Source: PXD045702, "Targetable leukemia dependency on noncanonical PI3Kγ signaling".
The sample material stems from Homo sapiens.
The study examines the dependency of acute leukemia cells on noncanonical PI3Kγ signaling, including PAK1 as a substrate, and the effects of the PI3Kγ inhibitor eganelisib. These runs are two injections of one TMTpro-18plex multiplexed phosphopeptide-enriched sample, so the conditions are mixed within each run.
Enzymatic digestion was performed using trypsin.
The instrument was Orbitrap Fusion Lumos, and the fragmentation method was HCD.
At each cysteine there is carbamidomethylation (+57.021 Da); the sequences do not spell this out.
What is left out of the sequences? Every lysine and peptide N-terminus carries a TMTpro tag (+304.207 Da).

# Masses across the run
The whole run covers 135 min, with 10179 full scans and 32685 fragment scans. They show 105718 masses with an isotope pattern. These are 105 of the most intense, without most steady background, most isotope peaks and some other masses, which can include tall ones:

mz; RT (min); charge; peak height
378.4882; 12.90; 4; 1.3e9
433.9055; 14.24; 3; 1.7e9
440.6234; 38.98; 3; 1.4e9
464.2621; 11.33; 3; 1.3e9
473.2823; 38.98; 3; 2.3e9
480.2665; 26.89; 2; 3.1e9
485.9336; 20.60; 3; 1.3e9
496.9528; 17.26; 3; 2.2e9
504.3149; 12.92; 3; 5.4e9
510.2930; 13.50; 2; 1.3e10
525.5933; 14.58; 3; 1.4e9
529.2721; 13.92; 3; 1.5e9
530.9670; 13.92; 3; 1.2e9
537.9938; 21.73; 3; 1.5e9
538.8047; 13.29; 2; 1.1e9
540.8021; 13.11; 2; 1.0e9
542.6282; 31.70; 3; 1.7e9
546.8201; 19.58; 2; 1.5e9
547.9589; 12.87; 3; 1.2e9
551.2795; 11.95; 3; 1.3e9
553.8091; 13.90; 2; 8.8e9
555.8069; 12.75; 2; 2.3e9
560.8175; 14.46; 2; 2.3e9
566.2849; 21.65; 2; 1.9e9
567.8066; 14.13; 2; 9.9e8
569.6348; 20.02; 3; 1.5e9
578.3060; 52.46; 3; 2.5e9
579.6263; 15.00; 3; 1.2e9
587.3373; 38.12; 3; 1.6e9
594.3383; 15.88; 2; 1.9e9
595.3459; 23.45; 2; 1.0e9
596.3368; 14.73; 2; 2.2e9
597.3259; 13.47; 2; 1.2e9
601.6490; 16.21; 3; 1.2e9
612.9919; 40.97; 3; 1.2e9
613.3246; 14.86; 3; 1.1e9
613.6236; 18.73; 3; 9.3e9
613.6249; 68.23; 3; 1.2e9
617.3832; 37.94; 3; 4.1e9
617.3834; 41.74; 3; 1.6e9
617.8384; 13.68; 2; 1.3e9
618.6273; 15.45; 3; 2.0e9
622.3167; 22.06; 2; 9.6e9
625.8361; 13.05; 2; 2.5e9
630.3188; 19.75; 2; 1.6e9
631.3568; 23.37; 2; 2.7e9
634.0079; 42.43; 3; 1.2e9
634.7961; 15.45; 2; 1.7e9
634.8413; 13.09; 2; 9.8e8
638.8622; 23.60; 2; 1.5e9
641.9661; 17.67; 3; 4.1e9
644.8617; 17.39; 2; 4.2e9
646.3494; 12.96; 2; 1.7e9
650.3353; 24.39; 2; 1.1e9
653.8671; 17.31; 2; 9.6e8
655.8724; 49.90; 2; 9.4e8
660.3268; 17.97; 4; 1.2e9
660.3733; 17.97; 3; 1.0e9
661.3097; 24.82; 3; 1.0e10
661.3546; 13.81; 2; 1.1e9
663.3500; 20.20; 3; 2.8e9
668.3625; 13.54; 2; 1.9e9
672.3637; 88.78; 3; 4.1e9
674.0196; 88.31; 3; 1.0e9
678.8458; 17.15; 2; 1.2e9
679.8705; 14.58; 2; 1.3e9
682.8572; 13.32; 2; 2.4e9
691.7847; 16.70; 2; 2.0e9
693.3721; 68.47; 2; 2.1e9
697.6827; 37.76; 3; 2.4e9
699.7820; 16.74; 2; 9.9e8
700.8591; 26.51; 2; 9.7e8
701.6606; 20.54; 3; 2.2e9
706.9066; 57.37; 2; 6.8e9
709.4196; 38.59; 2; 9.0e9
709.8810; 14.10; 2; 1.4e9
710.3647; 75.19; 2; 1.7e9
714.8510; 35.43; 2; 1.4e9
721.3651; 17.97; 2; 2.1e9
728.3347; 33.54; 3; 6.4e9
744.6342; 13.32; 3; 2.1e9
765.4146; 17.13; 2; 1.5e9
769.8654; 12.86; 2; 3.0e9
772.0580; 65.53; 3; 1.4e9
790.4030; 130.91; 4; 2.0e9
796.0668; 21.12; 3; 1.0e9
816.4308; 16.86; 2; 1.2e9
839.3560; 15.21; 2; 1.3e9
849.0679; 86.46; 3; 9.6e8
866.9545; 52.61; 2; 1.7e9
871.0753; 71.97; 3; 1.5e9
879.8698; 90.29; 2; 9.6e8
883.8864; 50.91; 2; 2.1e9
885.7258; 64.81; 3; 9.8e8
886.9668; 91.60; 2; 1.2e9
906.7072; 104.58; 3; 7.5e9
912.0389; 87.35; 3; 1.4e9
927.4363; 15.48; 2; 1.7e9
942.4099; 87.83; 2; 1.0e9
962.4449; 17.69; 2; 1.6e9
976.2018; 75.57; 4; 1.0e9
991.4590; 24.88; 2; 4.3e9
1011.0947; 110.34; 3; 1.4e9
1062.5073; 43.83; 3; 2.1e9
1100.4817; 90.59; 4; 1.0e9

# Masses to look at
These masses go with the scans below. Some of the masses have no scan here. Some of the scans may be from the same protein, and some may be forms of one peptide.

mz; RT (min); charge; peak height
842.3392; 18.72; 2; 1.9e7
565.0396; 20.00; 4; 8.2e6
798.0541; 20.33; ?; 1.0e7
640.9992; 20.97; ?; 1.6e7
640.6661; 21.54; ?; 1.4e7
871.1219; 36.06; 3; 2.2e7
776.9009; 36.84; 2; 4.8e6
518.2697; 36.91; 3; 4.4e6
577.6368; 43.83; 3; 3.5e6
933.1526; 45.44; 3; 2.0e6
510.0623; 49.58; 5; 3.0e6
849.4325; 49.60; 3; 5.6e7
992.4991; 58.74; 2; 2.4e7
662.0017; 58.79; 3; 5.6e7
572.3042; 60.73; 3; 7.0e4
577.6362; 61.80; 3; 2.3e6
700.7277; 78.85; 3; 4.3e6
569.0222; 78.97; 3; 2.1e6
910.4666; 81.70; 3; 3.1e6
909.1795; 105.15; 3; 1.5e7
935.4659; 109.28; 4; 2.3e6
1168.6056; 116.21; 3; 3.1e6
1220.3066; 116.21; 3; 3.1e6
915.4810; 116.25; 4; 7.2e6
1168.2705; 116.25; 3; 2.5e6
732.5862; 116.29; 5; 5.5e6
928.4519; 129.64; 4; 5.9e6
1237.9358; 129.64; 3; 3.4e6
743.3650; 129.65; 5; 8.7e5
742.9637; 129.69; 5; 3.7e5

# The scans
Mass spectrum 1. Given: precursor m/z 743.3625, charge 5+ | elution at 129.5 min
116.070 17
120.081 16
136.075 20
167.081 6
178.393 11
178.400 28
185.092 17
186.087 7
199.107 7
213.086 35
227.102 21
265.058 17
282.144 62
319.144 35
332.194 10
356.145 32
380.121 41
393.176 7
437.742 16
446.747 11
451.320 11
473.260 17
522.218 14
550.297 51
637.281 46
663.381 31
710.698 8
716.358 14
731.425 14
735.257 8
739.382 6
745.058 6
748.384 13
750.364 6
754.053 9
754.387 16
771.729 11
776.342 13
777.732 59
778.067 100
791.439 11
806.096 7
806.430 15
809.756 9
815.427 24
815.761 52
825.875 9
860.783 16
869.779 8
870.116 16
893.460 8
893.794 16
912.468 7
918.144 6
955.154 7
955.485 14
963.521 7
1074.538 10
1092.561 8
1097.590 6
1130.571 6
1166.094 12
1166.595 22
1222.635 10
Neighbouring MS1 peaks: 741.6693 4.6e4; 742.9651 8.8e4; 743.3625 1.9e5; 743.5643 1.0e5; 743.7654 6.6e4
Peak labels: 116.070: y1, 380.121: y3, 735.257: y6, 550.297: b3, 663.381: b4, 791.439: b5, 963.521: b7, 1092.561: b8, 716.358: b16+++, 1130.571: b17++, 754.053: b17+++, 1166.094: b18++, 777.732: b18+++, 1222.635: b19++, 815.427: b19+++, 869.779: b20+++, 893.460: b21+++, 912.468: b22+++, 955.154: b23+++, 185.092: y2-H3PO4, 265.058: y2-H2O, 282.144: y3-H3PO4, 637.281: y6-H3PO4, 750.364: y7-H3PO4, 186.087: internal GQ, 199.107: internal PE-CO, 227.102: internal PE, 356.145: internal PEE, 120.081: immonium F, 136.075: immonium Y, 754.387: b17+++ isotope, 778.067: b18+++ isotope, 815.761: b19+++ isotope, 870.116: b20+++ isotope, 893.794: b21+++ isotope, 955.485: b23+++ isotope, 1166.595: b18++ isotope
Rank 1: GGMIQTAEQYQFLHHTLALYAGQLPEEPS(+79.97)P picked at isotope +2 (moderate, 75%); or GGMIQTAEQYQFLHHTLALYAGQ(+0.98)LPEEPS(+79.97)P picked at isotope +1 (very weak, 20%)
Source protein: Tyrosine-protein phosphatase non-receptor type 7 (PTPN7, P35236)

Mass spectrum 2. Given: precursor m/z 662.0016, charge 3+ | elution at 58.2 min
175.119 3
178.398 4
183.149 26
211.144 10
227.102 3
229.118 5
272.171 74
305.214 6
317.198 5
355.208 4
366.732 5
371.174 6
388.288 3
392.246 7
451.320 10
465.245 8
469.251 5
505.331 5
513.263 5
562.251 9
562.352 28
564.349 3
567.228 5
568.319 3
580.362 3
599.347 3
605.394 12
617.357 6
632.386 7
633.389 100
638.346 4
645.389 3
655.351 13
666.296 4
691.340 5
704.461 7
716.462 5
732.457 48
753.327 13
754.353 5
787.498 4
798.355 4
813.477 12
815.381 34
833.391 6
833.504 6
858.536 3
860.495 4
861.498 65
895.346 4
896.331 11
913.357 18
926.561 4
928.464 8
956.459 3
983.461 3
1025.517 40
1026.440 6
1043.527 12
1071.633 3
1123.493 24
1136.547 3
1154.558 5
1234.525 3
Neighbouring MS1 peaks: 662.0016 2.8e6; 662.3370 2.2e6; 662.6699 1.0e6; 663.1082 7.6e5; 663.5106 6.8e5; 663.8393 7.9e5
Peak labels: 175.119: y1, 272.171: y2, 567.228: y4, 666.296: y5, 753.327: y6, 913.357: y7, 1026.440: y8, 1123.493: y9, 562.251: y9++, 392.246: b1, 505.331: b2, 562.352: b3, 633.389: b4, 732.457: b5, 861.498: b6, 1071.633: b8, 355.208: y3-H3PO4, 469.251: y4-H3PO4, 568.319: y5-H3PO4, 655.351: y6-H3PO4, 815.381: y7-H3PO4, 895.346: y7-H2O, 896.331: y7-NH3, 928.464: y8-H3PO4, 1025.517: y9-H3PO4, 513.263: y9-H3PO4++, 1154.558: y10-H3PO4, 1234.525: y10-H2O, 605.394: a4, 704.461: a5, 833.504: a6, 183.149: internal PI-CO, 211.144: internal PI, 227.102: internal EP, 229.118: internal VE, 371.174: internal PIC, 305.214: whole tag
Rank 1: SLGAVEPICSVNT(+79.97)PR (very strong, 99%)
Source protein: Tyrosine-protein phosphatase non-receptor type 7 (PTPN7, P35236)

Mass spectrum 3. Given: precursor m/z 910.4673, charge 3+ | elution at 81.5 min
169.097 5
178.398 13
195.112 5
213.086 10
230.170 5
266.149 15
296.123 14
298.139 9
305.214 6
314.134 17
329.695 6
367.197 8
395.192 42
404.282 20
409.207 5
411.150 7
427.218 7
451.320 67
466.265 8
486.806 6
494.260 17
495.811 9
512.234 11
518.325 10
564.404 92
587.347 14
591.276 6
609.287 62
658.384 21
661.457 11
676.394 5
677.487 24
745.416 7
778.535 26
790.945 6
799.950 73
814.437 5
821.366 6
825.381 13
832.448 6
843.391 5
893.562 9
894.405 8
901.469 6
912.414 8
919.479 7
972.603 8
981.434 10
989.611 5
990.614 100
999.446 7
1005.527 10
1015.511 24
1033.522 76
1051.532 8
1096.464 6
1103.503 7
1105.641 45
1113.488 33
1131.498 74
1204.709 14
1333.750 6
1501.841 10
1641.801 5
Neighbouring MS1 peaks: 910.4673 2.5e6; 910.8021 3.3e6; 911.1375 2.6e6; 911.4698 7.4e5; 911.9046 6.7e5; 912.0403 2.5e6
Peak labels: 451.320: y1, 564.404: y2, 677.487: y3, 778.535: y4, 893.562: y5, 990.614: y6, 495.811: y6++, 1105.641: y7, 1204.709: y8, 1333.750: y9, 1501.841: y11, 799.950: y12++, 404.282: b1, 518.325: b2, 843.391: b5, 1131.498: b8, 972.603: y6-H2O, 486.806: y6-H2O++, 790.945: y12-H2O++, 587.347: b3-H3PO4, 658.384: b4-H3PO4, 745.416: b5-H3PO4, 825.381: b5-H2O, 832.448: b6-H3PO4, 912.414: b6-H2O, 919.479: b7-H3PO4, 999.446: b7-H2O, 1033.522: b8-H3PO4, 1113.488: b8-H2O, 1641.801: b14-H3PO4, 1103.503: a8, 169.097: internal PA, 195.112: internal PP, 213.086: internal DP, 266.149: internal PPA, 296.123: internal PDT-H2O, 298.139: internal PAE, 314.134: internal PDT, 395.192: internal PPAE, 427.218: internal PDTI, 494.260: internal PPAEV, 512.234: internal PAEVD, 609.287: internal PPAEVD, 305.214: whole tag
Rank 1: VNS(+79.97)ASSSNPPAEVDPDTILK (very strong, 98%)
Source protein: Polymerase delta-interacting protein 3 (POLDIP3, Q9BY77)

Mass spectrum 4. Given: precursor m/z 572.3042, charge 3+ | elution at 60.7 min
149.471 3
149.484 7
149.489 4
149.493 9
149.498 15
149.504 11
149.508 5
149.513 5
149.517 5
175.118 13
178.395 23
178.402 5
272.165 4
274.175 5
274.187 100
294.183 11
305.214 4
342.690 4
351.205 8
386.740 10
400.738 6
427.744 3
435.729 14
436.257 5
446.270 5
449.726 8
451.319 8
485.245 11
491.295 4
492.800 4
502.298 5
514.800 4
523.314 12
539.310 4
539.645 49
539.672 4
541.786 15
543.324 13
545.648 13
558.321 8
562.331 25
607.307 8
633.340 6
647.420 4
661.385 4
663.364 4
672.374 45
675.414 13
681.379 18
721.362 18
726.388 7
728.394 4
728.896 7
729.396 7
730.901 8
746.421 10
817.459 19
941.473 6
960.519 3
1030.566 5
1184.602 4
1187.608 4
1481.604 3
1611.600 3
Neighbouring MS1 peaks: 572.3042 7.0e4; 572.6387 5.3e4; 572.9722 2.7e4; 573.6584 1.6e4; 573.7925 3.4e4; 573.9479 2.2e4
Peak labels: 175.118: y1, 274.187: y2, 502.298: y4, 633.340: y5, 746.421: y6, 817.459: y7, 1030.566: y9, 449.726: b5++, 485.245: b6++, 541.786: b7++, 607.307: b8++, 721.362: b10++, 729.396: y6-NH3, 294.183: b3-H3PO4++, 351.205: b4-H3PO4++, 400.738: b5-H3PO4++, 436.257: b6-H3PO4++, 492.800: b7-H3PO4++, 558.321: b8-H3PO4++, 672.374: b10-H3PO4++, 539.645: p-H3PO4+++, 305.214: whole tag
Rank 1: RGS(+79.97)NVALMLDVR (very strong, 99%)
Source protein: Tyrosine-protein phosphatase non-receptor type 7 (PTPN7, P35236)

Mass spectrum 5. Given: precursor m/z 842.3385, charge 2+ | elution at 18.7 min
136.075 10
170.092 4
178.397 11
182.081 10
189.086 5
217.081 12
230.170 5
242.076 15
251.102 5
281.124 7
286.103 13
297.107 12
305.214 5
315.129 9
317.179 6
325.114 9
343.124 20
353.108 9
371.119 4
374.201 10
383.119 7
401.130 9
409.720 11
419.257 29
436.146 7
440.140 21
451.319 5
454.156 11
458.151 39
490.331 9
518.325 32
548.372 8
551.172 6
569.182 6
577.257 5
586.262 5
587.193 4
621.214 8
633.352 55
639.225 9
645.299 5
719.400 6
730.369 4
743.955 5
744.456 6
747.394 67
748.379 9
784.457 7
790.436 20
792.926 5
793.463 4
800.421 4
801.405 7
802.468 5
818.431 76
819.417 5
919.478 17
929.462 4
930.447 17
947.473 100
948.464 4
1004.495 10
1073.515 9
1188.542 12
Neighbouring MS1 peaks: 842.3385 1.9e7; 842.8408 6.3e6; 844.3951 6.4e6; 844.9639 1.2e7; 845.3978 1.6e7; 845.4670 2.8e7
Peak labels: 182.081: y1, 297.107: y2, 419.257: b1, 518.325: b2, 633.352: b3, 747.394: b4, 818.431: b5, 947.473: b6, 1004.495: b7, 639.225: y6-H3PO4, 730.369: b4-NH3, 800.421: b5-H2O, 801.405: b5-NH3, 929.462: b6-H2O, 930.447: b6-NH3, 1073.515: b8-H3PO4, 1188.542: b9-H3PO4, 490.331: a2, 719.400: a4, 790.436: a5, 919.478: a6, 189.086: internal DT-CO, 217.081: internal DT, 315.129: internal NAE, 136.075: immonium Y, 305.214: whole tag
Rank 1: NVDNAEGS(+79.97)DTDY (strong, 95%)
Source protein: Probable E3 ubiquitin-protein ligase HERC1 (HERC1, Q15751)

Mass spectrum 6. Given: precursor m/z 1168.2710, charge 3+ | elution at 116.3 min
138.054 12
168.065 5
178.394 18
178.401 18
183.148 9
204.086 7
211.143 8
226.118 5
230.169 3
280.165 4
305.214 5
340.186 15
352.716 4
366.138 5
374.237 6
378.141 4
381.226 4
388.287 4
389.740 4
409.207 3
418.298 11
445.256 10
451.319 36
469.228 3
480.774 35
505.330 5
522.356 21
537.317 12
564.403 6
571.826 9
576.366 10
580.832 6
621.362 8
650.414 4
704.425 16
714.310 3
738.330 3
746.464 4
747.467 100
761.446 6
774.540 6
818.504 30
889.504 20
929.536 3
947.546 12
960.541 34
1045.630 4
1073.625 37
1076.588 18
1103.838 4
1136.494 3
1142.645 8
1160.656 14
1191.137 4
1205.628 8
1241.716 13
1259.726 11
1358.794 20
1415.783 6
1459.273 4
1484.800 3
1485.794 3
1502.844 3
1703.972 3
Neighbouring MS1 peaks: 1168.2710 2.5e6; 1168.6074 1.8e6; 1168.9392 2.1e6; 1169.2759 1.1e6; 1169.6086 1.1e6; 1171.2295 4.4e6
Peak labels: 451.319: y1, 522.356: y2, 650.414: y3, 747.467: y4, 374.237: y4++, 818.504: y5, 947.546: y6, 1076.588: y7, 1205.628: y8, 418.298: b1, 505.330: b2, 576.366: b3, 704.425: b4, 761.446: b5, 889.504: b6, 960.541: b7, 1073.625: b8, 1160.656: b9, 1259.726: b10, 1358.794: b11, 1502.844: b13, 929.536: y6-H2O, 1484.800: y11-H3PO4, 1142.645: b9-H2O, 1241.716: b10-H2O, 1045.630: a8, 183.148: internal PL-CO, 211.143: internal PL, 226.118: internal PQ, 340.186: internal PLE, 378.141: internal S(+79.97)PL, 469.228: internal PLEE, 305.214: whole tag, 1485.794: y11-H3PO4 isotope
Rank 1: LSAQGQAISVVGSLSSMS(+79.97)PLEEEAPQAK (moderate, 75%); or LSAQGQAISVVGSLS(+79.97)SMSPLEEEAPQAK (very weak, 10%); or LSAQGQAISVVGSLSS(+79.97)MSPLEEEAPQAK (very weak, 10%)
Source protein: Symplekin (SYMPK, Q92797)

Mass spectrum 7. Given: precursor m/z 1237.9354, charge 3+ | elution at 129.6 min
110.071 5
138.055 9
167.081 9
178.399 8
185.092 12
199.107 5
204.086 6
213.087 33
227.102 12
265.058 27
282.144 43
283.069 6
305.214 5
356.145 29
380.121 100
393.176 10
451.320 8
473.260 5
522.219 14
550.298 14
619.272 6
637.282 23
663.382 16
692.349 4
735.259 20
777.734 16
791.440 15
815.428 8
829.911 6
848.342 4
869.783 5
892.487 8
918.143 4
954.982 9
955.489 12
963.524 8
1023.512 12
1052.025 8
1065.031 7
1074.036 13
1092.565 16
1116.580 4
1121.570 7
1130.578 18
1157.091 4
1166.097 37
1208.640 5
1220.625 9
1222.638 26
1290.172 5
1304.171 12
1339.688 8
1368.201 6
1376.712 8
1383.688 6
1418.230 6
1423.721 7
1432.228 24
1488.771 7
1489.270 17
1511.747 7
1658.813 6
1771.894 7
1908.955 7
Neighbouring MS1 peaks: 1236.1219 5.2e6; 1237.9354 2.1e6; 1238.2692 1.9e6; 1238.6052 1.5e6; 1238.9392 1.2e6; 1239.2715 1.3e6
Peak labels: 283.069: y2, 380.121: y3, 735.259: y6, 848.342: y7, 550.298: b3, 663.382: b4, 791.440: b5, 892.487: b6, 963.524: b7, 1092.565: b8, 1220.625: b9, 1383.688: b10, 1511.747: b11, 1658.813: b12, 1771.894: b13, 1908.955: b14, 954.982: b14++, 1023.512: b15++, 1074.036: b16++, 1130.578: b17++, 1166.097: b18++, 1222.638: b19++, 1304.171: b20++, 1339.688: b21++, 1368.201: b22++, 1432.228: b23++, 1488.771: b24++, 185.092: y2-H3PO4, 265.058: y2-H2O, 282.144: y3-H3PO4, 637.282: y6-H3PO4, 1065.031: b16-H2O++, 1121.570: b17-H2O++, 1157.091: b18-H2O++, 1423.721: b23-NH3++, 199.107: internal PE-CO, 227.102: internal PE, 356.145: internal PEE, 110.071: immonium H, 305.214: whole tag, 955.489: b14++ isotope, 1489.270: b24++ isotope
Rank 1: GGMIQTAEQYQFLHHTLALYAGQLPEEPS(+79.97)P picked at isotope +1 (very strong, 99%)
Source protein: Tyrosine-protein phosphatase non-receptor type 7 (PTPN7, P35236)

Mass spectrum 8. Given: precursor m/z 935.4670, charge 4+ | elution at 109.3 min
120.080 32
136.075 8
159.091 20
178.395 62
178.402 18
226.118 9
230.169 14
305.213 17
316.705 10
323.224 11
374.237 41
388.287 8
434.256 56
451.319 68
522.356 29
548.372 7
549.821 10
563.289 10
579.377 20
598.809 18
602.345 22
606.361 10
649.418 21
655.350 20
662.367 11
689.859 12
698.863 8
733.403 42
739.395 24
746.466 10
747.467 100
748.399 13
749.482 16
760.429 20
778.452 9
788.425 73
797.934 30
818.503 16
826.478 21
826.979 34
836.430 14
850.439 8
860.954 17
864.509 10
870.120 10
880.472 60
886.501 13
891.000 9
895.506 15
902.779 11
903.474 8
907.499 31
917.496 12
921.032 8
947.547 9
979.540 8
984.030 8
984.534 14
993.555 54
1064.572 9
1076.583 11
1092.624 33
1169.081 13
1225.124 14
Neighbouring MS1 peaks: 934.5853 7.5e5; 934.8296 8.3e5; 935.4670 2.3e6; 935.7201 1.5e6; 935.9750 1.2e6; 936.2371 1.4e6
Peak labels: 451.319: y1, 522.356: y2, 747.467: y4, 374.237: y4++, 818.503: y5, 947.547: y6, 1076.583: y7, 563.289: b7++, 598.809: b8++, 655.350: b9++, 698.863: b10++, 748.399: b11++, 797.934: b12++, 549.821: b8-H3PO4++, 606.361: b9-H3PO4++, 689.859: b10-H2O++, 739.395: b11-H2O++, 860.954: b14-H2O++, 917.496: b15-H2O++, 921.032: b16-H3PO4++, 305.213: whole tag
Rank 1: RLS(+79.97)AQGQAISVVGSLSSMS(+79.97)PLEEEAPQAK (weak, 55%); or RLS(+79.97)AQGQAISVVGS(+79.97)LSSMSPLEEEAPQAK (very weak, 15%); or RLS(+79.97)AQGQAISVVGSLSS(+79.97)MSPLEEEAPQAK (very weak, 10%); or RLS(+79.97)AQGQAIS(+79.97)VVGSLSSMSPLEEEAPQAK (very weak, 5%)
Source protein: Symplekin (SYMPK, Q92797)

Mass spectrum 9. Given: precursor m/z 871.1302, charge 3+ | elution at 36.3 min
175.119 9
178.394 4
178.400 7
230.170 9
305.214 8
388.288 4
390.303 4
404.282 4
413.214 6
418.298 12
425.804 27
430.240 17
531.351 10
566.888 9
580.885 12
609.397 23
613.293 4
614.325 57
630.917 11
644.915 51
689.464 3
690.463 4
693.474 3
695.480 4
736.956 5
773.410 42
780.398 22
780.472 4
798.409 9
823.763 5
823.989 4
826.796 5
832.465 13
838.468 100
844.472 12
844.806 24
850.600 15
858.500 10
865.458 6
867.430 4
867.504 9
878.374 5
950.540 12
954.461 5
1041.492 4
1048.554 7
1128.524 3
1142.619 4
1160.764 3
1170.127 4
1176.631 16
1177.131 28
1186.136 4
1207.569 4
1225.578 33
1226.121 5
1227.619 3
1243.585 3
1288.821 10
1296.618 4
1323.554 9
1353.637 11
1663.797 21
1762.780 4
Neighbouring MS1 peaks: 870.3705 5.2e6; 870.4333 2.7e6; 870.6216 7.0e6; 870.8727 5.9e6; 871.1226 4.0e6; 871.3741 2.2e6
Peak labels: 175.119: y1, 430.240: y4, 614.325: y6, 878.374: y8, 1323.554: y13, 418.298: b1, 850.600: b2, 425.804: b2++, 531.351: b5++, 1160.764: b6, 580.885: b6++, 609.397: b7++, 1288.821: b8, 644.915: b8++, 736.956: b10++, 780.472: b11++, 823.989: b12++, 867.504: b13++, 413.214: y4-NH3, 780.398: y8-H3PO4, 867.430: y9-H3PO4, 954.461: y10-H3PO4, 1041.492: y11-H3PO4, 1128.524: y12-H3PO4, 1225.578: y13-H3PO4, 613.293: y13-H3PO4++, 1296.618: y14-H3PO4, 1353.637: y15-H3PO4, 1663.797: y19-H3PO4, 1048.554: y20-H3PO4++, 858.500: b13-H2O++, 950.540: b15-H3PO4++, 390.303: a1, 838.468: p-H3PO4+++, 865.458: p-NH3+++, 305.214: whole tag
Rank 1: LKPGGVGAPSSSSPS(+79.97)PSPSAR (strong, 90%); or LKPGGVGAPSSSS(+79.97)PSPSPSAR (very weak, 10%)
Source protein: Symplekin (SYMPK, Q92797)

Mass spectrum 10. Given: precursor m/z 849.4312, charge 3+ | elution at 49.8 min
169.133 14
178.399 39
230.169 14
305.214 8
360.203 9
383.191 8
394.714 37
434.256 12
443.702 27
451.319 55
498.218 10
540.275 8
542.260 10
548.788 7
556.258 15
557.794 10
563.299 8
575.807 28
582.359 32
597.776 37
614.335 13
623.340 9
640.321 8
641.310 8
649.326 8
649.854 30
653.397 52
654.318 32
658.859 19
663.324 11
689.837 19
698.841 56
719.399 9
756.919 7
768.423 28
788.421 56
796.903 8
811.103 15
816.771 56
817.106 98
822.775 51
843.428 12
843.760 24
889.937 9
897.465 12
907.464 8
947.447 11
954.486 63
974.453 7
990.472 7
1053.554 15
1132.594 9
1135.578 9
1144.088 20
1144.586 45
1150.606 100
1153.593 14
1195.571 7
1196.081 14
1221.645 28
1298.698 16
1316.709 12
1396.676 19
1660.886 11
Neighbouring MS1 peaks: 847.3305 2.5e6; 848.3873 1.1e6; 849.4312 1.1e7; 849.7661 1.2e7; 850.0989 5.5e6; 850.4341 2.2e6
Peak labels: 451.319: y1, 582.359: y2, 653.397: y3, 768.423: y4, 897.465: y5, 954.486: y6, 1053.554: y7, 1150.606: y8, 575.807: y8++, 1221.645: y9, 1660.886: y13, 434.256: b1, 563.299: b2, 719.399: b3, 360.203: b3++, 443.702: b4++, 556.258: b6++, 663.324: b8++, 1396.676: b9, 698.841: b9++, 796.903: b11++, 889.937: b13++, 947.447: b14++, 1132.594: y8-H2O, 1316.709: y10-H2O, 658.859: y10-H2O++, 788.421: b4-H3PO4, 394.714: b4-H3PO4++, 557.794: b7-H3PO4++, 597.776: b7-H2O++, 614.335: b8-H3PO4++, 654.318: b8-H2O++, 1298.698: b9-H3PO4, 649.854: b9-H3PO4++, 689.837: b9-H2O++, 974.453: b15-NH3++, 816.771: p-H3PO4+++, 843.428: p-H2O+++, 843.760: p-NH3+++, 383.191: internal PVGE, 498.218: internal PVGED, 305.214: whole tag, 817.106: p-H3PO4+++ isotope
Rank 1: EERS(+79.97)PQTLAPVGEDAMK (very strong, 99%)
Source protein: Symplekin (SYMPK, Q92797)

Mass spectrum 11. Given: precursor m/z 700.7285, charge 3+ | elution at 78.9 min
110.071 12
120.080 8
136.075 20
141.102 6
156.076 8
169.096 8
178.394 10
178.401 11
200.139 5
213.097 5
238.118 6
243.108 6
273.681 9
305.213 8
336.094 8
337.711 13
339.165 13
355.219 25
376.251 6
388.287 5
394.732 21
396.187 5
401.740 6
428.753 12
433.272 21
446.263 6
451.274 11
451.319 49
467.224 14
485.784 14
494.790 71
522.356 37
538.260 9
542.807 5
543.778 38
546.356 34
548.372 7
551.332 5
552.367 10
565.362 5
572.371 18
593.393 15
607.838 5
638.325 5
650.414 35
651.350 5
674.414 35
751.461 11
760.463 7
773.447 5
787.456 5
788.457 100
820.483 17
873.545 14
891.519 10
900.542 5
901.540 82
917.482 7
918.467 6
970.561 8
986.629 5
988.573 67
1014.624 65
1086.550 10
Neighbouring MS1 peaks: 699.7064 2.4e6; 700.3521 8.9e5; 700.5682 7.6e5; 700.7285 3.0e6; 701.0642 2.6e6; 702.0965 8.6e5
Peak labels: 451.319: y1, 522.356: y2, 593.393: y3, 650.414: y4, 751.461: y5, 918.467: y6, 1086.550: y8, 543.778: y8++, 433.272: b2, 546.356: b3, 674.414: b4, 788.457: b5, 901.540: b6, 1014.624: b7, 820.483: y6-H3PO4, 891.519: y7-H3PO4, 446.263: y7-H3PO4++, 988.573: y8-H3PO4, 494.790: y8-H3PO4++, 551.332: y9-H3PO4++, 760.463: a5, 873.545: a6, 986.629: a7, 141.102: internal PA-CO, 169.096: internal PA, 243.108: internal QN, 336.094: internal PAS(+79.97), 305.213: whole tag
Rank 1: GALQNIIPAS(+79.97)TGAAK (very strong, 98%)
Source protein: Glyceraldehyde-3-phosphate dehydrogenase (GAPDH, P04406)

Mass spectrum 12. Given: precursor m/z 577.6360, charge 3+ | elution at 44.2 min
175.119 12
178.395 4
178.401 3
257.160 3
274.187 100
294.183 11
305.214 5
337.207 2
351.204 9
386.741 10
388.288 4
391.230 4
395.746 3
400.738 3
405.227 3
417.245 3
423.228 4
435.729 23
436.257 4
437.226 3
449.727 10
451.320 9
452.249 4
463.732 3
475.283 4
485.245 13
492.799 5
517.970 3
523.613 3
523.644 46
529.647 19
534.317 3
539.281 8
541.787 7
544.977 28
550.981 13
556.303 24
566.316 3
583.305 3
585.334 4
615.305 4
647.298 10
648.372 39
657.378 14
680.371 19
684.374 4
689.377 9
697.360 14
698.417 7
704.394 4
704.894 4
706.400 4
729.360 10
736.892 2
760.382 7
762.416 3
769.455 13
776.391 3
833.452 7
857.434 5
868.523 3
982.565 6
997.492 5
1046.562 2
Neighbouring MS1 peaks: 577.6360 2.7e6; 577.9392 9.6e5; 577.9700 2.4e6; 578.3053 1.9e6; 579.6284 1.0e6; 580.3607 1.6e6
Compared with scan 4, the neutral mass is about 16.00 Da heavier. The peaks in common include scan 4's b5++, b6++, b7++, y1 and y2. Shifted by that mass, divided by the ion's charge: that scan's b8++ to 615.305, b10++ to 729.360, y6 to 762.416, y7 to 833.452, y9 to 1046.562.
Peak labels: 175.119: y1, 274.187: y2, 762.416: y6, 833.452: y7, 1046.562: y9, 449.727: b5++, 485.245: b6++, 541.787: b7++, 615.305: b8++, 729.360: b10++, 257.160: y2-NH3, 585.334: y5-CH4SO, 698.417: y6-CH4SO, 769.455: y7-CH4SO, 868.523: y8-CH4SO, 982.565: y9-CH4SO, 294.183: b3-H3PO4++, 351.204: b4-H3PO4++, 400.738: b5-H3PO4++, 436.257: b6-H3PO4++, 492.799: b7-H3PO4++, 566.316: b8-H3PO4++, 680.371: b10-H3PO4++, 544.977: p-H3PO4+++, 556.303: p-CH4SO+++, 305.214: whole tag
Rank 1: RGS(+79.97)NVALM(+15.99)LDVR (very strong, 99%)
Source protein: Tyrosine-protein phosphatase non-receptor type 7 (PTPN7, P35236)

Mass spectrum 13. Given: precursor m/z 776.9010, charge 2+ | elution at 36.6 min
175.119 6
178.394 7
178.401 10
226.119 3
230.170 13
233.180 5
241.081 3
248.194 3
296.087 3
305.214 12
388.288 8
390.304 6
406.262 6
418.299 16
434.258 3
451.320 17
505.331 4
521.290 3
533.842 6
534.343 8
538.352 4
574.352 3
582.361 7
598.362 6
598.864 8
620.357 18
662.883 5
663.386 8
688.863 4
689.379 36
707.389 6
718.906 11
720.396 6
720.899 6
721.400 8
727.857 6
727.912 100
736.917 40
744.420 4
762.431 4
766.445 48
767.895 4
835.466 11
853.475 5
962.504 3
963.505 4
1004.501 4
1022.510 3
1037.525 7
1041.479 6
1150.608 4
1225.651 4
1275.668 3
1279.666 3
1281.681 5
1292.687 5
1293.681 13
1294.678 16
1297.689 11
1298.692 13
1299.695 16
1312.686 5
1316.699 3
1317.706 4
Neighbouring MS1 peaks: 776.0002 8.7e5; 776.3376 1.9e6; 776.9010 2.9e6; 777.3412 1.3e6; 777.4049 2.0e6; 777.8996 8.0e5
Peak labels: 451.320: y1, 582.361: y2, 766.445: y4, 418.299: b1, 505.331: b2, 620.357: b3, 835.466: y5-H3PO4, 1037.525: y7-H3PO4, 689.379: b4-H3PO4, 1004.501: b7-H3PO4, 390.304: a1, 727.912: p-H3PO4++, 767.895: p-H2O++, 305.214: whole tag
Rank 1: LSDS(+79.97)PSMK (very strong, 98%)
Source protein: Polymerase delta-interacting protein 3 (POLDIP3, Q9BY77)

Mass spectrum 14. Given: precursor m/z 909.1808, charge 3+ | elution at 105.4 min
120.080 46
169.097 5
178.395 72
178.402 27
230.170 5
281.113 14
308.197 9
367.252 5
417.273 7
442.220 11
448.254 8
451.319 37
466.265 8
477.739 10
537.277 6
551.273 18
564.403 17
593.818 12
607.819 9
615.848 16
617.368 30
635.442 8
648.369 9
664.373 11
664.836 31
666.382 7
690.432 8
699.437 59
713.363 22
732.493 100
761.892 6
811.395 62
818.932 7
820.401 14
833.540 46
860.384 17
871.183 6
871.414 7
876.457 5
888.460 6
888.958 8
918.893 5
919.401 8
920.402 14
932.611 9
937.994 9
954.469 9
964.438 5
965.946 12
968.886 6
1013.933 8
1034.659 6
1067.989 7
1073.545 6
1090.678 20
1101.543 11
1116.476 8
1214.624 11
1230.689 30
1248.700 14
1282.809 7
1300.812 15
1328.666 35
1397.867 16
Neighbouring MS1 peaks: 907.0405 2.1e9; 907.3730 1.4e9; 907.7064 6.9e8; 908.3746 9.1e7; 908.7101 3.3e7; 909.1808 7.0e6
Peak labels: 451.319: y1, 564.403: y2, 635.442: y3, 732.493: y4, 833.540: y5, 417.273: y5++, 932.611: y6, 1090.678: y8, 1300.812: y10, 1397.867: y11, 699.437: y11++, 442.220: b5++, 954.469: b6, 477.739: b6++, 1101.543: b7, 551.273: b7++, 1214.624: b8, 607.819: b8++, 1328.666: b9, 664.836: b9++, 713.363: b10++, 761.892: b11++, 1282.809: y10-H2O, 690.432: y11-H2O++, 617.368: b3-H3PO4, 1230.689: b9-H3PO4, 615.848: b9-H3PO4++, 664.373: b10-H3PO4++, 888.460: b14-H2O++, 888.958: b14-NH3++, 937.994: b15-H2O++, 1073.545: a7, 169.097: internal PA, 308.197: internal PPI, 466.265: internal PPIGT, 120.080: immonium F
Rank 1: RSS(+79.97)PAAFINPPIGTVTPALK (moderate, 80%); or RS(+79.97)SPAAFINPPIGTVTPALK (very weak, 15%)
Source protein: Polymerase delta-interacting protein 3 (POLDIP3, Q9BY77)

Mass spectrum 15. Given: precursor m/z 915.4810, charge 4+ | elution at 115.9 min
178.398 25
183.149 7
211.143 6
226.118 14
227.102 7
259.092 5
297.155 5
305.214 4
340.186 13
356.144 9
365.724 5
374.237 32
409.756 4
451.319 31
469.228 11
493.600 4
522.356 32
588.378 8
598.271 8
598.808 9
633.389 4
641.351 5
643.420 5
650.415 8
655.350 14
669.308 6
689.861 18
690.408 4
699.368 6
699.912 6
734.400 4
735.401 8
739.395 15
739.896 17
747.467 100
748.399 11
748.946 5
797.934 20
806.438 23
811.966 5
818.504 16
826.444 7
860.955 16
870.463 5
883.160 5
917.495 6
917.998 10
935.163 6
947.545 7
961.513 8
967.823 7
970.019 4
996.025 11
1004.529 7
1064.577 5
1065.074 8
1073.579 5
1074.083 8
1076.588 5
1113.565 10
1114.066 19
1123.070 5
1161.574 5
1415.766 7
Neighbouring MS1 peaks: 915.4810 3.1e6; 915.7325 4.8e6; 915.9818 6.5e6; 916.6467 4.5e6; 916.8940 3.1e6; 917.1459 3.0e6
Peak labels: 451.319: y1, 522.356: y2, 650.415: y3, 747.467: y4, 374.237: y4++, 818.504: y5, 409.756: y5++, 947.545: y6, 1076.588: y7, 1415.766: y10, 598.808: b8++, 655.350: b9++, 748.399: b11++, 797.934: b12++, 826.444: b13++, 970.019: b16++, 633.389: y3-NH3, 365.724: y4-NH3++, 643.420: b3-H3PO4, 689.861: b10-H2O++, 739.395: b11-H2O++, 748.946: b12-H3PO4++, 917.495: b15-H2O++, 961.513: b16-NH3++, 1073.579: b19-H3PO4++, 1113.565: b19-H2O++, 1114.066: b19-NH3++, 183.149: internal PL-CO, 211.143: internal PL, 226.118: internal PQ, 259.092: internal EE, 297.155: internal APQ, 340.186: internal PLE, 469.228: internal PLEE, 598.271: internal PLEEE, 669.308: internal PLEEEA, 305.214: whole tag, 739.896: b11-H2O++ isotope, 917.998: b15-H2O++ isotope, 1074.083: b19-H3PO4++ isotope
Rank 1: RLS(+79.97)AQGQAISVVGSLSSMSPLEEEAPQAK (strong, 85%); or RLSAQGQAIS(+79.97)VVGSLSSMSPLEEEAPQAK (very weak, 10%)
Source protein: Symplekin (SYMPK, Q92797)

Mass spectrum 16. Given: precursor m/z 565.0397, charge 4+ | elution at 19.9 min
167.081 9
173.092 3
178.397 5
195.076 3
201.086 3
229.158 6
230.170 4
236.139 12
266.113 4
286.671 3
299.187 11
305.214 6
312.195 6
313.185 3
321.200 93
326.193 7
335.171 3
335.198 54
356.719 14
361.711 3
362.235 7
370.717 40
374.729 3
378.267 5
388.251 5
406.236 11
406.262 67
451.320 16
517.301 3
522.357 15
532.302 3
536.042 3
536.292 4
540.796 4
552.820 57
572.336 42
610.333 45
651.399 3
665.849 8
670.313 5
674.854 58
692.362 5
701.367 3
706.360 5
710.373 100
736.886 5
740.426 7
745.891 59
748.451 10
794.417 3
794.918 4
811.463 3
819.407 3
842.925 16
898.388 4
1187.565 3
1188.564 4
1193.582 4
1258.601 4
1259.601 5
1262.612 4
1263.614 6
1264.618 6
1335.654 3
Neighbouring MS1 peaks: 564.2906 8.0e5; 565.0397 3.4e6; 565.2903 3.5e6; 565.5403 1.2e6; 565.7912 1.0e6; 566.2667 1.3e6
Peak labels: 451.320: y1, 522.357: y2, 651.399: y3, 748.451: y4, 374.729: y4++, 517.301: y6++, 552.820: y7++, 610.333: y8++, 674.854: y9++, 710.373: y10++, 745.891: y11++, 794.417: y12++, 406.262: b1, 670.313: b3, 665.849: y9-H2O++, 701.367: y10-H2O++, 736.886: y11-H2O++, 572.336: b3-H3PO4, 740.426: b5-H3PO4, 811.463: b6-H3PO4, 706.360: b11-H3PO4++, 819.407: b13-H3PO4++, 378.267: a1, 173.092: internal AE-CO, 201.086: internal AE, 305.214: whole tag, 794.918: y12++ isotope
Rank 1: TPS(+79.97)PAAEDAREPEAK (strong, 95%)
Source protein: Symplekin (SYMPK, Q92797)

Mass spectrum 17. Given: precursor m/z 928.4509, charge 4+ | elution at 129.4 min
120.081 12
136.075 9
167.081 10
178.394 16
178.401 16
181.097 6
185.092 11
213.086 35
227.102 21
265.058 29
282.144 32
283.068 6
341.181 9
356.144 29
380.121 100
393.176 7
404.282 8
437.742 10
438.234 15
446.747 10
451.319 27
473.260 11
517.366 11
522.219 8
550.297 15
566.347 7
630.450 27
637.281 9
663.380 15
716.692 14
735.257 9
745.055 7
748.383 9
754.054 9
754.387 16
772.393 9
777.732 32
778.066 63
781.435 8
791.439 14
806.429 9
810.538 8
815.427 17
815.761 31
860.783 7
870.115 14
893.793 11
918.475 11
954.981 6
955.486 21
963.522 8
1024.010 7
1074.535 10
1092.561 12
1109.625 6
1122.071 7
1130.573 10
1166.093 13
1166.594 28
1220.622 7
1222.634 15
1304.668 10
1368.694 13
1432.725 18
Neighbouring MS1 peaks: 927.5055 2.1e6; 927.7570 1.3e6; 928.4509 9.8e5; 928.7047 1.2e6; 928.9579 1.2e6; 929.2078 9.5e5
Peak labels: 283.068: y2, 380.121: y3, 735.257: y6, 550.297: b3, 663.380: b4, 791.439: b5, 963.522: b7, 1092.561: b8, 1220.622: b9, 954.981: b14++, 1130.573: b17++, 754.054: b17+++, 1166.093: b18++, 777.732: b18+++, 1222.634: b19++, 815.427: b19+++, 185.092: y2-H3PO4, 265.058: y2-H2O, 282.144: y3-H3PO4, 637.281: y6-H3PO4, 1122.071: b17-NH3++, 356.144: internal PEE, 120.081: immonium F, 136.075: immonium Y, 754.387: b17+++ isotope, 778.066: b18+++ isotope, 815.761: b19+++ isotope, 1166.594: b18++ isotope
Rank 1: GGMIQTAEQYQFLHHTLALYAGQLPEEPS(+79.97)P (strong, 90%)
Source protein: Tyrosine-protein phosphatase non-receptor type 7 (PTPN7, P35236)

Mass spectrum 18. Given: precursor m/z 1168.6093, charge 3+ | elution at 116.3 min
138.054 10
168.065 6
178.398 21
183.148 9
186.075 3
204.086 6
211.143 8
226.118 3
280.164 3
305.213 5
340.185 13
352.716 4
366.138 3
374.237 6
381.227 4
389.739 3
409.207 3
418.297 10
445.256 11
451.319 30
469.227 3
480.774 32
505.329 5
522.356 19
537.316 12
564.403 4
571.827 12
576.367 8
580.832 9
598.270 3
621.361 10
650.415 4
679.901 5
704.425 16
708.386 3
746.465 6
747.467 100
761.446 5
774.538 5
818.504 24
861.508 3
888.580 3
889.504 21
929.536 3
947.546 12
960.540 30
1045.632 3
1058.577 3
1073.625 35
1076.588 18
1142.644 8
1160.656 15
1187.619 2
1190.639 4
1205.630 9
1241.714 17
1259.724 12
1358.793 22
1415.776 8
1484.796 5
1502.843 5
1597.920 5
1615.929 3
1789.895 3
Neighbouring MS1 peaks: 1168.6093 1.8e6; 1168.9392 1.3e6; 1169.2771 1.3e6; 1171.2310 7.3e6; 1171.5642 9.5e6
Peak labels: 451.319: y1, 522.356: y2, 650.415: y3, 747.467: y4, 374.237: y4++, 818.504: y5, 947.546: y6, 1076.588: y7, 1205.630: y8, 1415.776: y10, 708.386: y10++, 418.297: b1, 505.329: b2, 576.367: b3, 704.425: b4, 761.446: b5, 889.504: b6, 960.540: b7, 1073.625: b8, 1160.656: b9, 1259.724: b10, 1358.793: b11, 1502.843: b13, 1615.929: b14, 929.536: y6-H2O, 1058.577: y7-H2O, 1187.619: y8-H2O, 1484.796: y11-H3PO4, 1789.895: y14-H3PO4, 1142.644: b9-H2O, 1241.714: b10-H2O, 1597.920: b14-H2O, 861.508: a6, 1045.632: a8, 183.148: internal PL-CO, 211.143: internal PL, 226.118: internal PQ, 340.185: internal PLE, 469.227: internal PLEE, 598.270: internal PLEEE, 305.213: whole tag
Rank 1: LSAQGQAISVVGSLSSMS(+79.97)PLEEEAPQAK picked at isotope +1 (strong, 85%); or LSAQGQAISVVGSLSS(+79.97)MSPLEEEAPQAK picked at isotope +1 (very weak, 5%)
Source protein: Symplekin (SYMPK, Q92797)

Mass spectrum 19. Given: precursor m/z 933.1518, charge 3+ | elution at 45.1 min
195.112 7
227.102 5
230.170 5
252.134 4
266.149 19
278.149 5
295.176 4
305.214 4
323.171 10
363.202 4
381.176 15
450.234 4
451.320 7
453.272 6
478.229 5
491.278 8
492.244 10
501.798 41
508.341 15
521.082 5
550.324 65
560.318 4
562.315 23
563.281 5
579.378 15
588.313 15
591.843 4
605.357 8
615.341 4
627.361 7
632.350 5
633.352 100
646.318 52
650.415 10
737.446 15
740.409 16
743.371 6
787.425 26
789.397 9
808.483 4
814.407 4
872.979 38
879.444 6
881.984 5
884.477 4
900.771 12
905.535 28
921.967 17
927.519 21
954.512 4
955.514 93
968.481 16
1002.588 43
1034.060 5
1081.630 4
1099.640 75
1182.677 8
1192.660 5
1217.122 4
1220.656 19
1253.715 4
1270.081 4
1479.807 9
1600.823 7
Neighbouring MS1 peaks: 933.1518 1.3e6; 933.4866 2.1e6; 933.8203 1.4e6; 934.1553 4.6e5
Peak labels: 451.320: y1, 508.341: y2, 579.378: y3, 650.415: y4, 737.446: y5, 808.483: y6, 905.535: y7, 453.272: y7++, 1002.588: y8, 501.798: y8++, 1099.640: y9, 550.324: y9++, 789.397: y13++, 921.967: y16++, 491.278: b2, 562.315: b3, 633.352: b4, 787.425: b6, 884.477: b7, 955.514: b8, 1220.656: b11, 1081.630: y9-H2O, 1182.677: y10-H3PO4, 591.843: y10-H3PO4++, 1253.715: y11-H3PO4, 627.361: y11-H3PO4++, 1479.807: y13-H3PO4, 740.409: y13-H3PO4++, 872.979: y16-H3PO4++, 1034.060: y20-H3PO4++, 615.341: b4-H2O, 1600.823: b15-H3PO4, 605.357: a4, 927.519: a8, 1192.660: a11, 195.112: internal PP, 227.102: internal PE, 252.134: internal PGP, 266.149: internal PAP, 323.171: internal APGP, 363.202: internal PAPP, 450.234: internal PPPAS, 492.244: internal PPAPE, 563.281: internal PPAPEA, 305.214: whole tag
Rank 1: GEAAPGPAPPAPEAT(+79.97)PPPASAAGK (very strong, 99%)
Source protein: Ribosome biogenesis protein SLX9 homolog (SLX9, Q9NSI2)

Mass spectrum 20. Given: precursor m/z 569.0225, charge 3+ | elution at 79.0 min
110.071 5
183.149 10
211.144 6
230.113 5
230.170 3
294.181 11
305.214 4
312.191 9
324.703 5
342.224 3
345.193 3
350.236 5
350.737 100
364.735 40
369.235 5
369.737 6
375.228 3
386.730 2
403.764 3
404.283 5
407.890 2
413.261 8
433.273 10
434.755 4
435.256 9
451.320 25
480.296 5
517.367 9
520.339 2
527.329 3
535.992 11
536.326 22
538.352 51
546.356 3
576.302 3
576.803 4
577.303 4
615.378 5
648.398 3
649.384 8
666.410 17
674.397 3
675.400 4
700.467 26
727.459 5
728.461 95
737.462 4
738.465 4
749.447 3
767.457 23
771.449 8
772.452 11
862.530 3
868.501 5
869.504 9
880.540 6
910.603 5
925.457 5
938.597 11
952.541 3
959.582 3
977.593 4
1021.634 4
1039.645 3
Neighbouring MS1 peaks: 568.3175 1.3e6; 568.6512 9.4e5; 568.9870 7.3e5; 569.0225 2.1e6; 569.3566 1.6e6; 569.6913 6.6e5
Peak labels: 451.320: y1, 538.352: y2, 666.410: y3, 767.457: y4, 880.540: y5, 977.593: y6, 433.273: b1, 546.356: b2, 615.378: b3, 728.461: b4, 938.597: b6, 1039.645: b7, 520.339: y2-H2O, 648.398: y3-H2O, 649.384: y3-NH3, 324.703: y3-H2O++, 749.447: y4-H2O, 375.228: y4-H2O++, 862.530: y5-H2O, 959.582: y6-H2O, 480.296: y6-H2O++, 1021.634: b7-H2O, 700.467: a4, 910.603: a6, 183.149: internal LP-CO, 211.144: internal LP, 230.113: internal TQ, 294.181: internal PLT-H2O, 312.191: internal PLT, 305.214: whole tag
Rank 1: QLS(-18.01)LPLTQSK (strong, 90%)
Source protein: Myotubularin-related protein 12 (MTMR12, Q9C0I1)

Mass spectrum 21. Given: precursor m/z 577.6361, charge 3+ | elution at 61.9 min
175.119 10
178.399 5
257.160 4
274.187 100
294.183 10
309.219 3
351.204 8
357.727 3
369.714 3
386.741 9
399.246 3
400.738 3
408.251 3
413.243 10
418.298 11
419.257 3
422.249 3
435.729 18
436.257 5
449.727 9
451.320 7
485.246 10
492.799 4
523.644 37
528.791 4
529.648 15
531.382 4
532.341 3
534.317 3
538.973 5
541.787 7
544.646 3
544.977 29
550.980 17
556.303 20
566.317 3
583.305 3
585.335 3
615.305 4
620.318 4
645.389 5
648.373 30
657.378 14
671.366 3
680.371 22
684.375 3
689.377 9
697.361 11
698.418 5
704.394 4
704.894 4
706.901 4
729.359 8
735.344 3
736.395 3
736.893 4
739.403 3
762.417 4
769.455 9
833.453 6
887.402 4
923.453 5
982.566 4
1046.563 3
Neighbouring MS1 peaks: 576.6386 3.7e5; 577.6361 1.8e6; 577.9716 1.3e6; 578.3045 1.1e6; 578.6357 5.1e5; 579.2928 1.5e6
Same precursor as scan 12, but 18 min later. Shared peaks include that scan's b7++, b8++, b10++, y1, y2, y6, y7 and y9.
Peak labels: 175.119: y1, 274.187: y2, 762.417: y6, 833.453: y7, 1046.563: y9, 449.727: b5++, 485.246: b6++, 541.787: b7++, 615.305: b8++, 729.359: b10++, 257.160: y2-NH3, 585.335: y5-CH4SO, 698.418: y6-CH4SO, 769.455: y7-CH4SO, 982.566: y9-CH4SO, 294.183: b3-H3PO4++, 351.204: b4-H3PO4++, 400.738: b5-H3PO4++, 436.257: b6-H3PO4++, 492.799: b7-H3PO4++, 566.317: b8-H3PO4++, 680.371: b10-H3PO4++, 544.977: p-H3PO4+++, 556.303: p-CH4SO+++
Rank 1: RGS(+79.97)NVALM(+15.99)LDVR (very strong, 99%)
Source protein: Tyrosine-protein phosphatase non-receptor type 7 (PTPN7, P35236)

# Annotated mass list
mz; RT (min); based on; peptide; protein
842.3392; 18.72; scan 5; NVDNAEGS(+79.97)DTDY; HERC1
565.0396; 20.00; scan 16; TPS(+79.97)PAAEDAREPEAK; SYMPK
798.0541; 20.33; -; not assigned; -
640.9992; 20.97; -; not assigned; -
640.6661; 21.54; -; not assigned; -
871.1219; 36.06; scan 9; LKPGGVGAPSSSSPS(+79.97)PSPSAR (site uncertain); SYMPK
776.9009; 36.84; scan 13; LSDS(+79.97)PSMK; POLDIP3
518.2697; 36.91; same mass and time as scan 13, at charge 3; LSDS(+79.97)PSMK; POLDIP3
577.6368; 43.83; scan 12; RGS(+79.97)NVALM(+15.99)LDVR; PTPN7
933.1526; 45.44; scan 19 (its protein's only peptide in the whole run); GEAAPGPAPPAPEAT(+79.97)PPPASAAGK; SLX9 (rests on one peptide)
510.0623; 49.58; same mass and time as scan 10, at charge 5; EERS(+79.97)PQTLAPVGEDAMK; SYMPK
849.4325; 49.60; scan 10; EERS(+79.97)PQTLAPVGEDAMK; SYMPK
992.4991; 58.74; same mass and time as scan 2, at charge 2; SLGAVEPICSVNT(+79.97)PR; PTPN7
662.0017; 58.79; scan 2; SLGAVEPICSVNT(+79.97)PR; PTPN7
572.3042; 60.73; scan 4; RGS(+79.97)NVALMLDVR; PTPN7
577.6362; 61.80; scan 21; RGS(+79.97)NVALM(+15.99)LDVR; PTPN7
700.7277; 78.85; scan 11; GALQNIIPAS(+79.97)TGAAK; GAPDH
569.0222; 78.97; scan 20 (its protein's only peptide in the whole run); QLS(-18.01)LPLTQSK; MTMR12 (rests on one peptide)
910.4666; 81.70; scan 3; VNS(+79.97)ASSSNPPAEVDPDTILK; POLDIP3
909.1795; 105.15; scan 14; RSS(+79.97)PAAFINPPIGTVTPALK (site uncertain); POLDIP3
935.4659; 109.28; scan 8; RLS(+79.97)AQGQAISVVGSLSSMS(+79.97)PLEEEAPQAK (site uncertain); SYMPK
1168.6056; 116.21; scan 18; LSAQGQAISVVGSLSSMS(+79.97)PLEEEAPQAK picked at isotope +1 (site uncertain); SYMPK
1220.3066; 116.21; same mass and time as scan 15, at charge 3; RLS(+79.97)AQGQAISVVGSLSSMSPLEEEAPQAK (site uncertain); SYMPK
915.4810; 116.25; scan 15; RLS(+79.97)AQGQAISVVGSLSSMSPLEEEAPQAK (site uncertain); SYMPK
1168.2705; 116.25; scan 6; LSAQGQAISVVGSLSSMS(+79.97)PLEEEAPQAK (site uncertain); SYMPK
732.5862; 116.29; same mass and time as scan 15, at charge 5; RLS(+79.97)AQGQAISVVGSLSSMSPLEEEAPQAK (site uncertain); SYMPK
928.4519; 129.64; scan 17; GGMIQTAEQYQFLHHTLALYAGQLPEEPS(+79.97)P; PTPN7
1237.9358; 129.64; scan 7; GGMIQTAEQYQFLHHTLALYAGQLPEEPS(+79.97)P picked at isotope +1; PTPN7
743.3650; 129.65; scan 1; GGMIQTAEQYQFLHHTLALYAGQLPEEPS(+79.97)P picked at isotope +2 (uncertain); PTPN7
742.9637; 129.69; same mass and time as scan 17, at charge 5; GGMIQTAEQYQFLHHTLALYAGQLPEEPS(+79.97)P; PTPN7

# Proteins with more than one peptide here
- Scans 1, 2, 4, 7, 12, 17 and 21: 3 peptides of Tyrosine-protein phosphatase non-receptor type 7 (PTPN7, P35236). These scans cover residues 42-68 and 331-360 of its 360 residues.
- Scans 3, 13 and 14: 3 peptides of Polymerase delta-interacting protein 3 (POLDIP3, Q9BY77). These scans cover residues 125-144, 365-372 and 381-400 of its 421 residues.
- Scans 6, 8, 9, 10, 15, 16 and 18: 5 peptides of Symplekin (SYMPK, Q92797). These scans cover residues 492-520, 1159-1179 and 1240-1271 of its 1274 residues.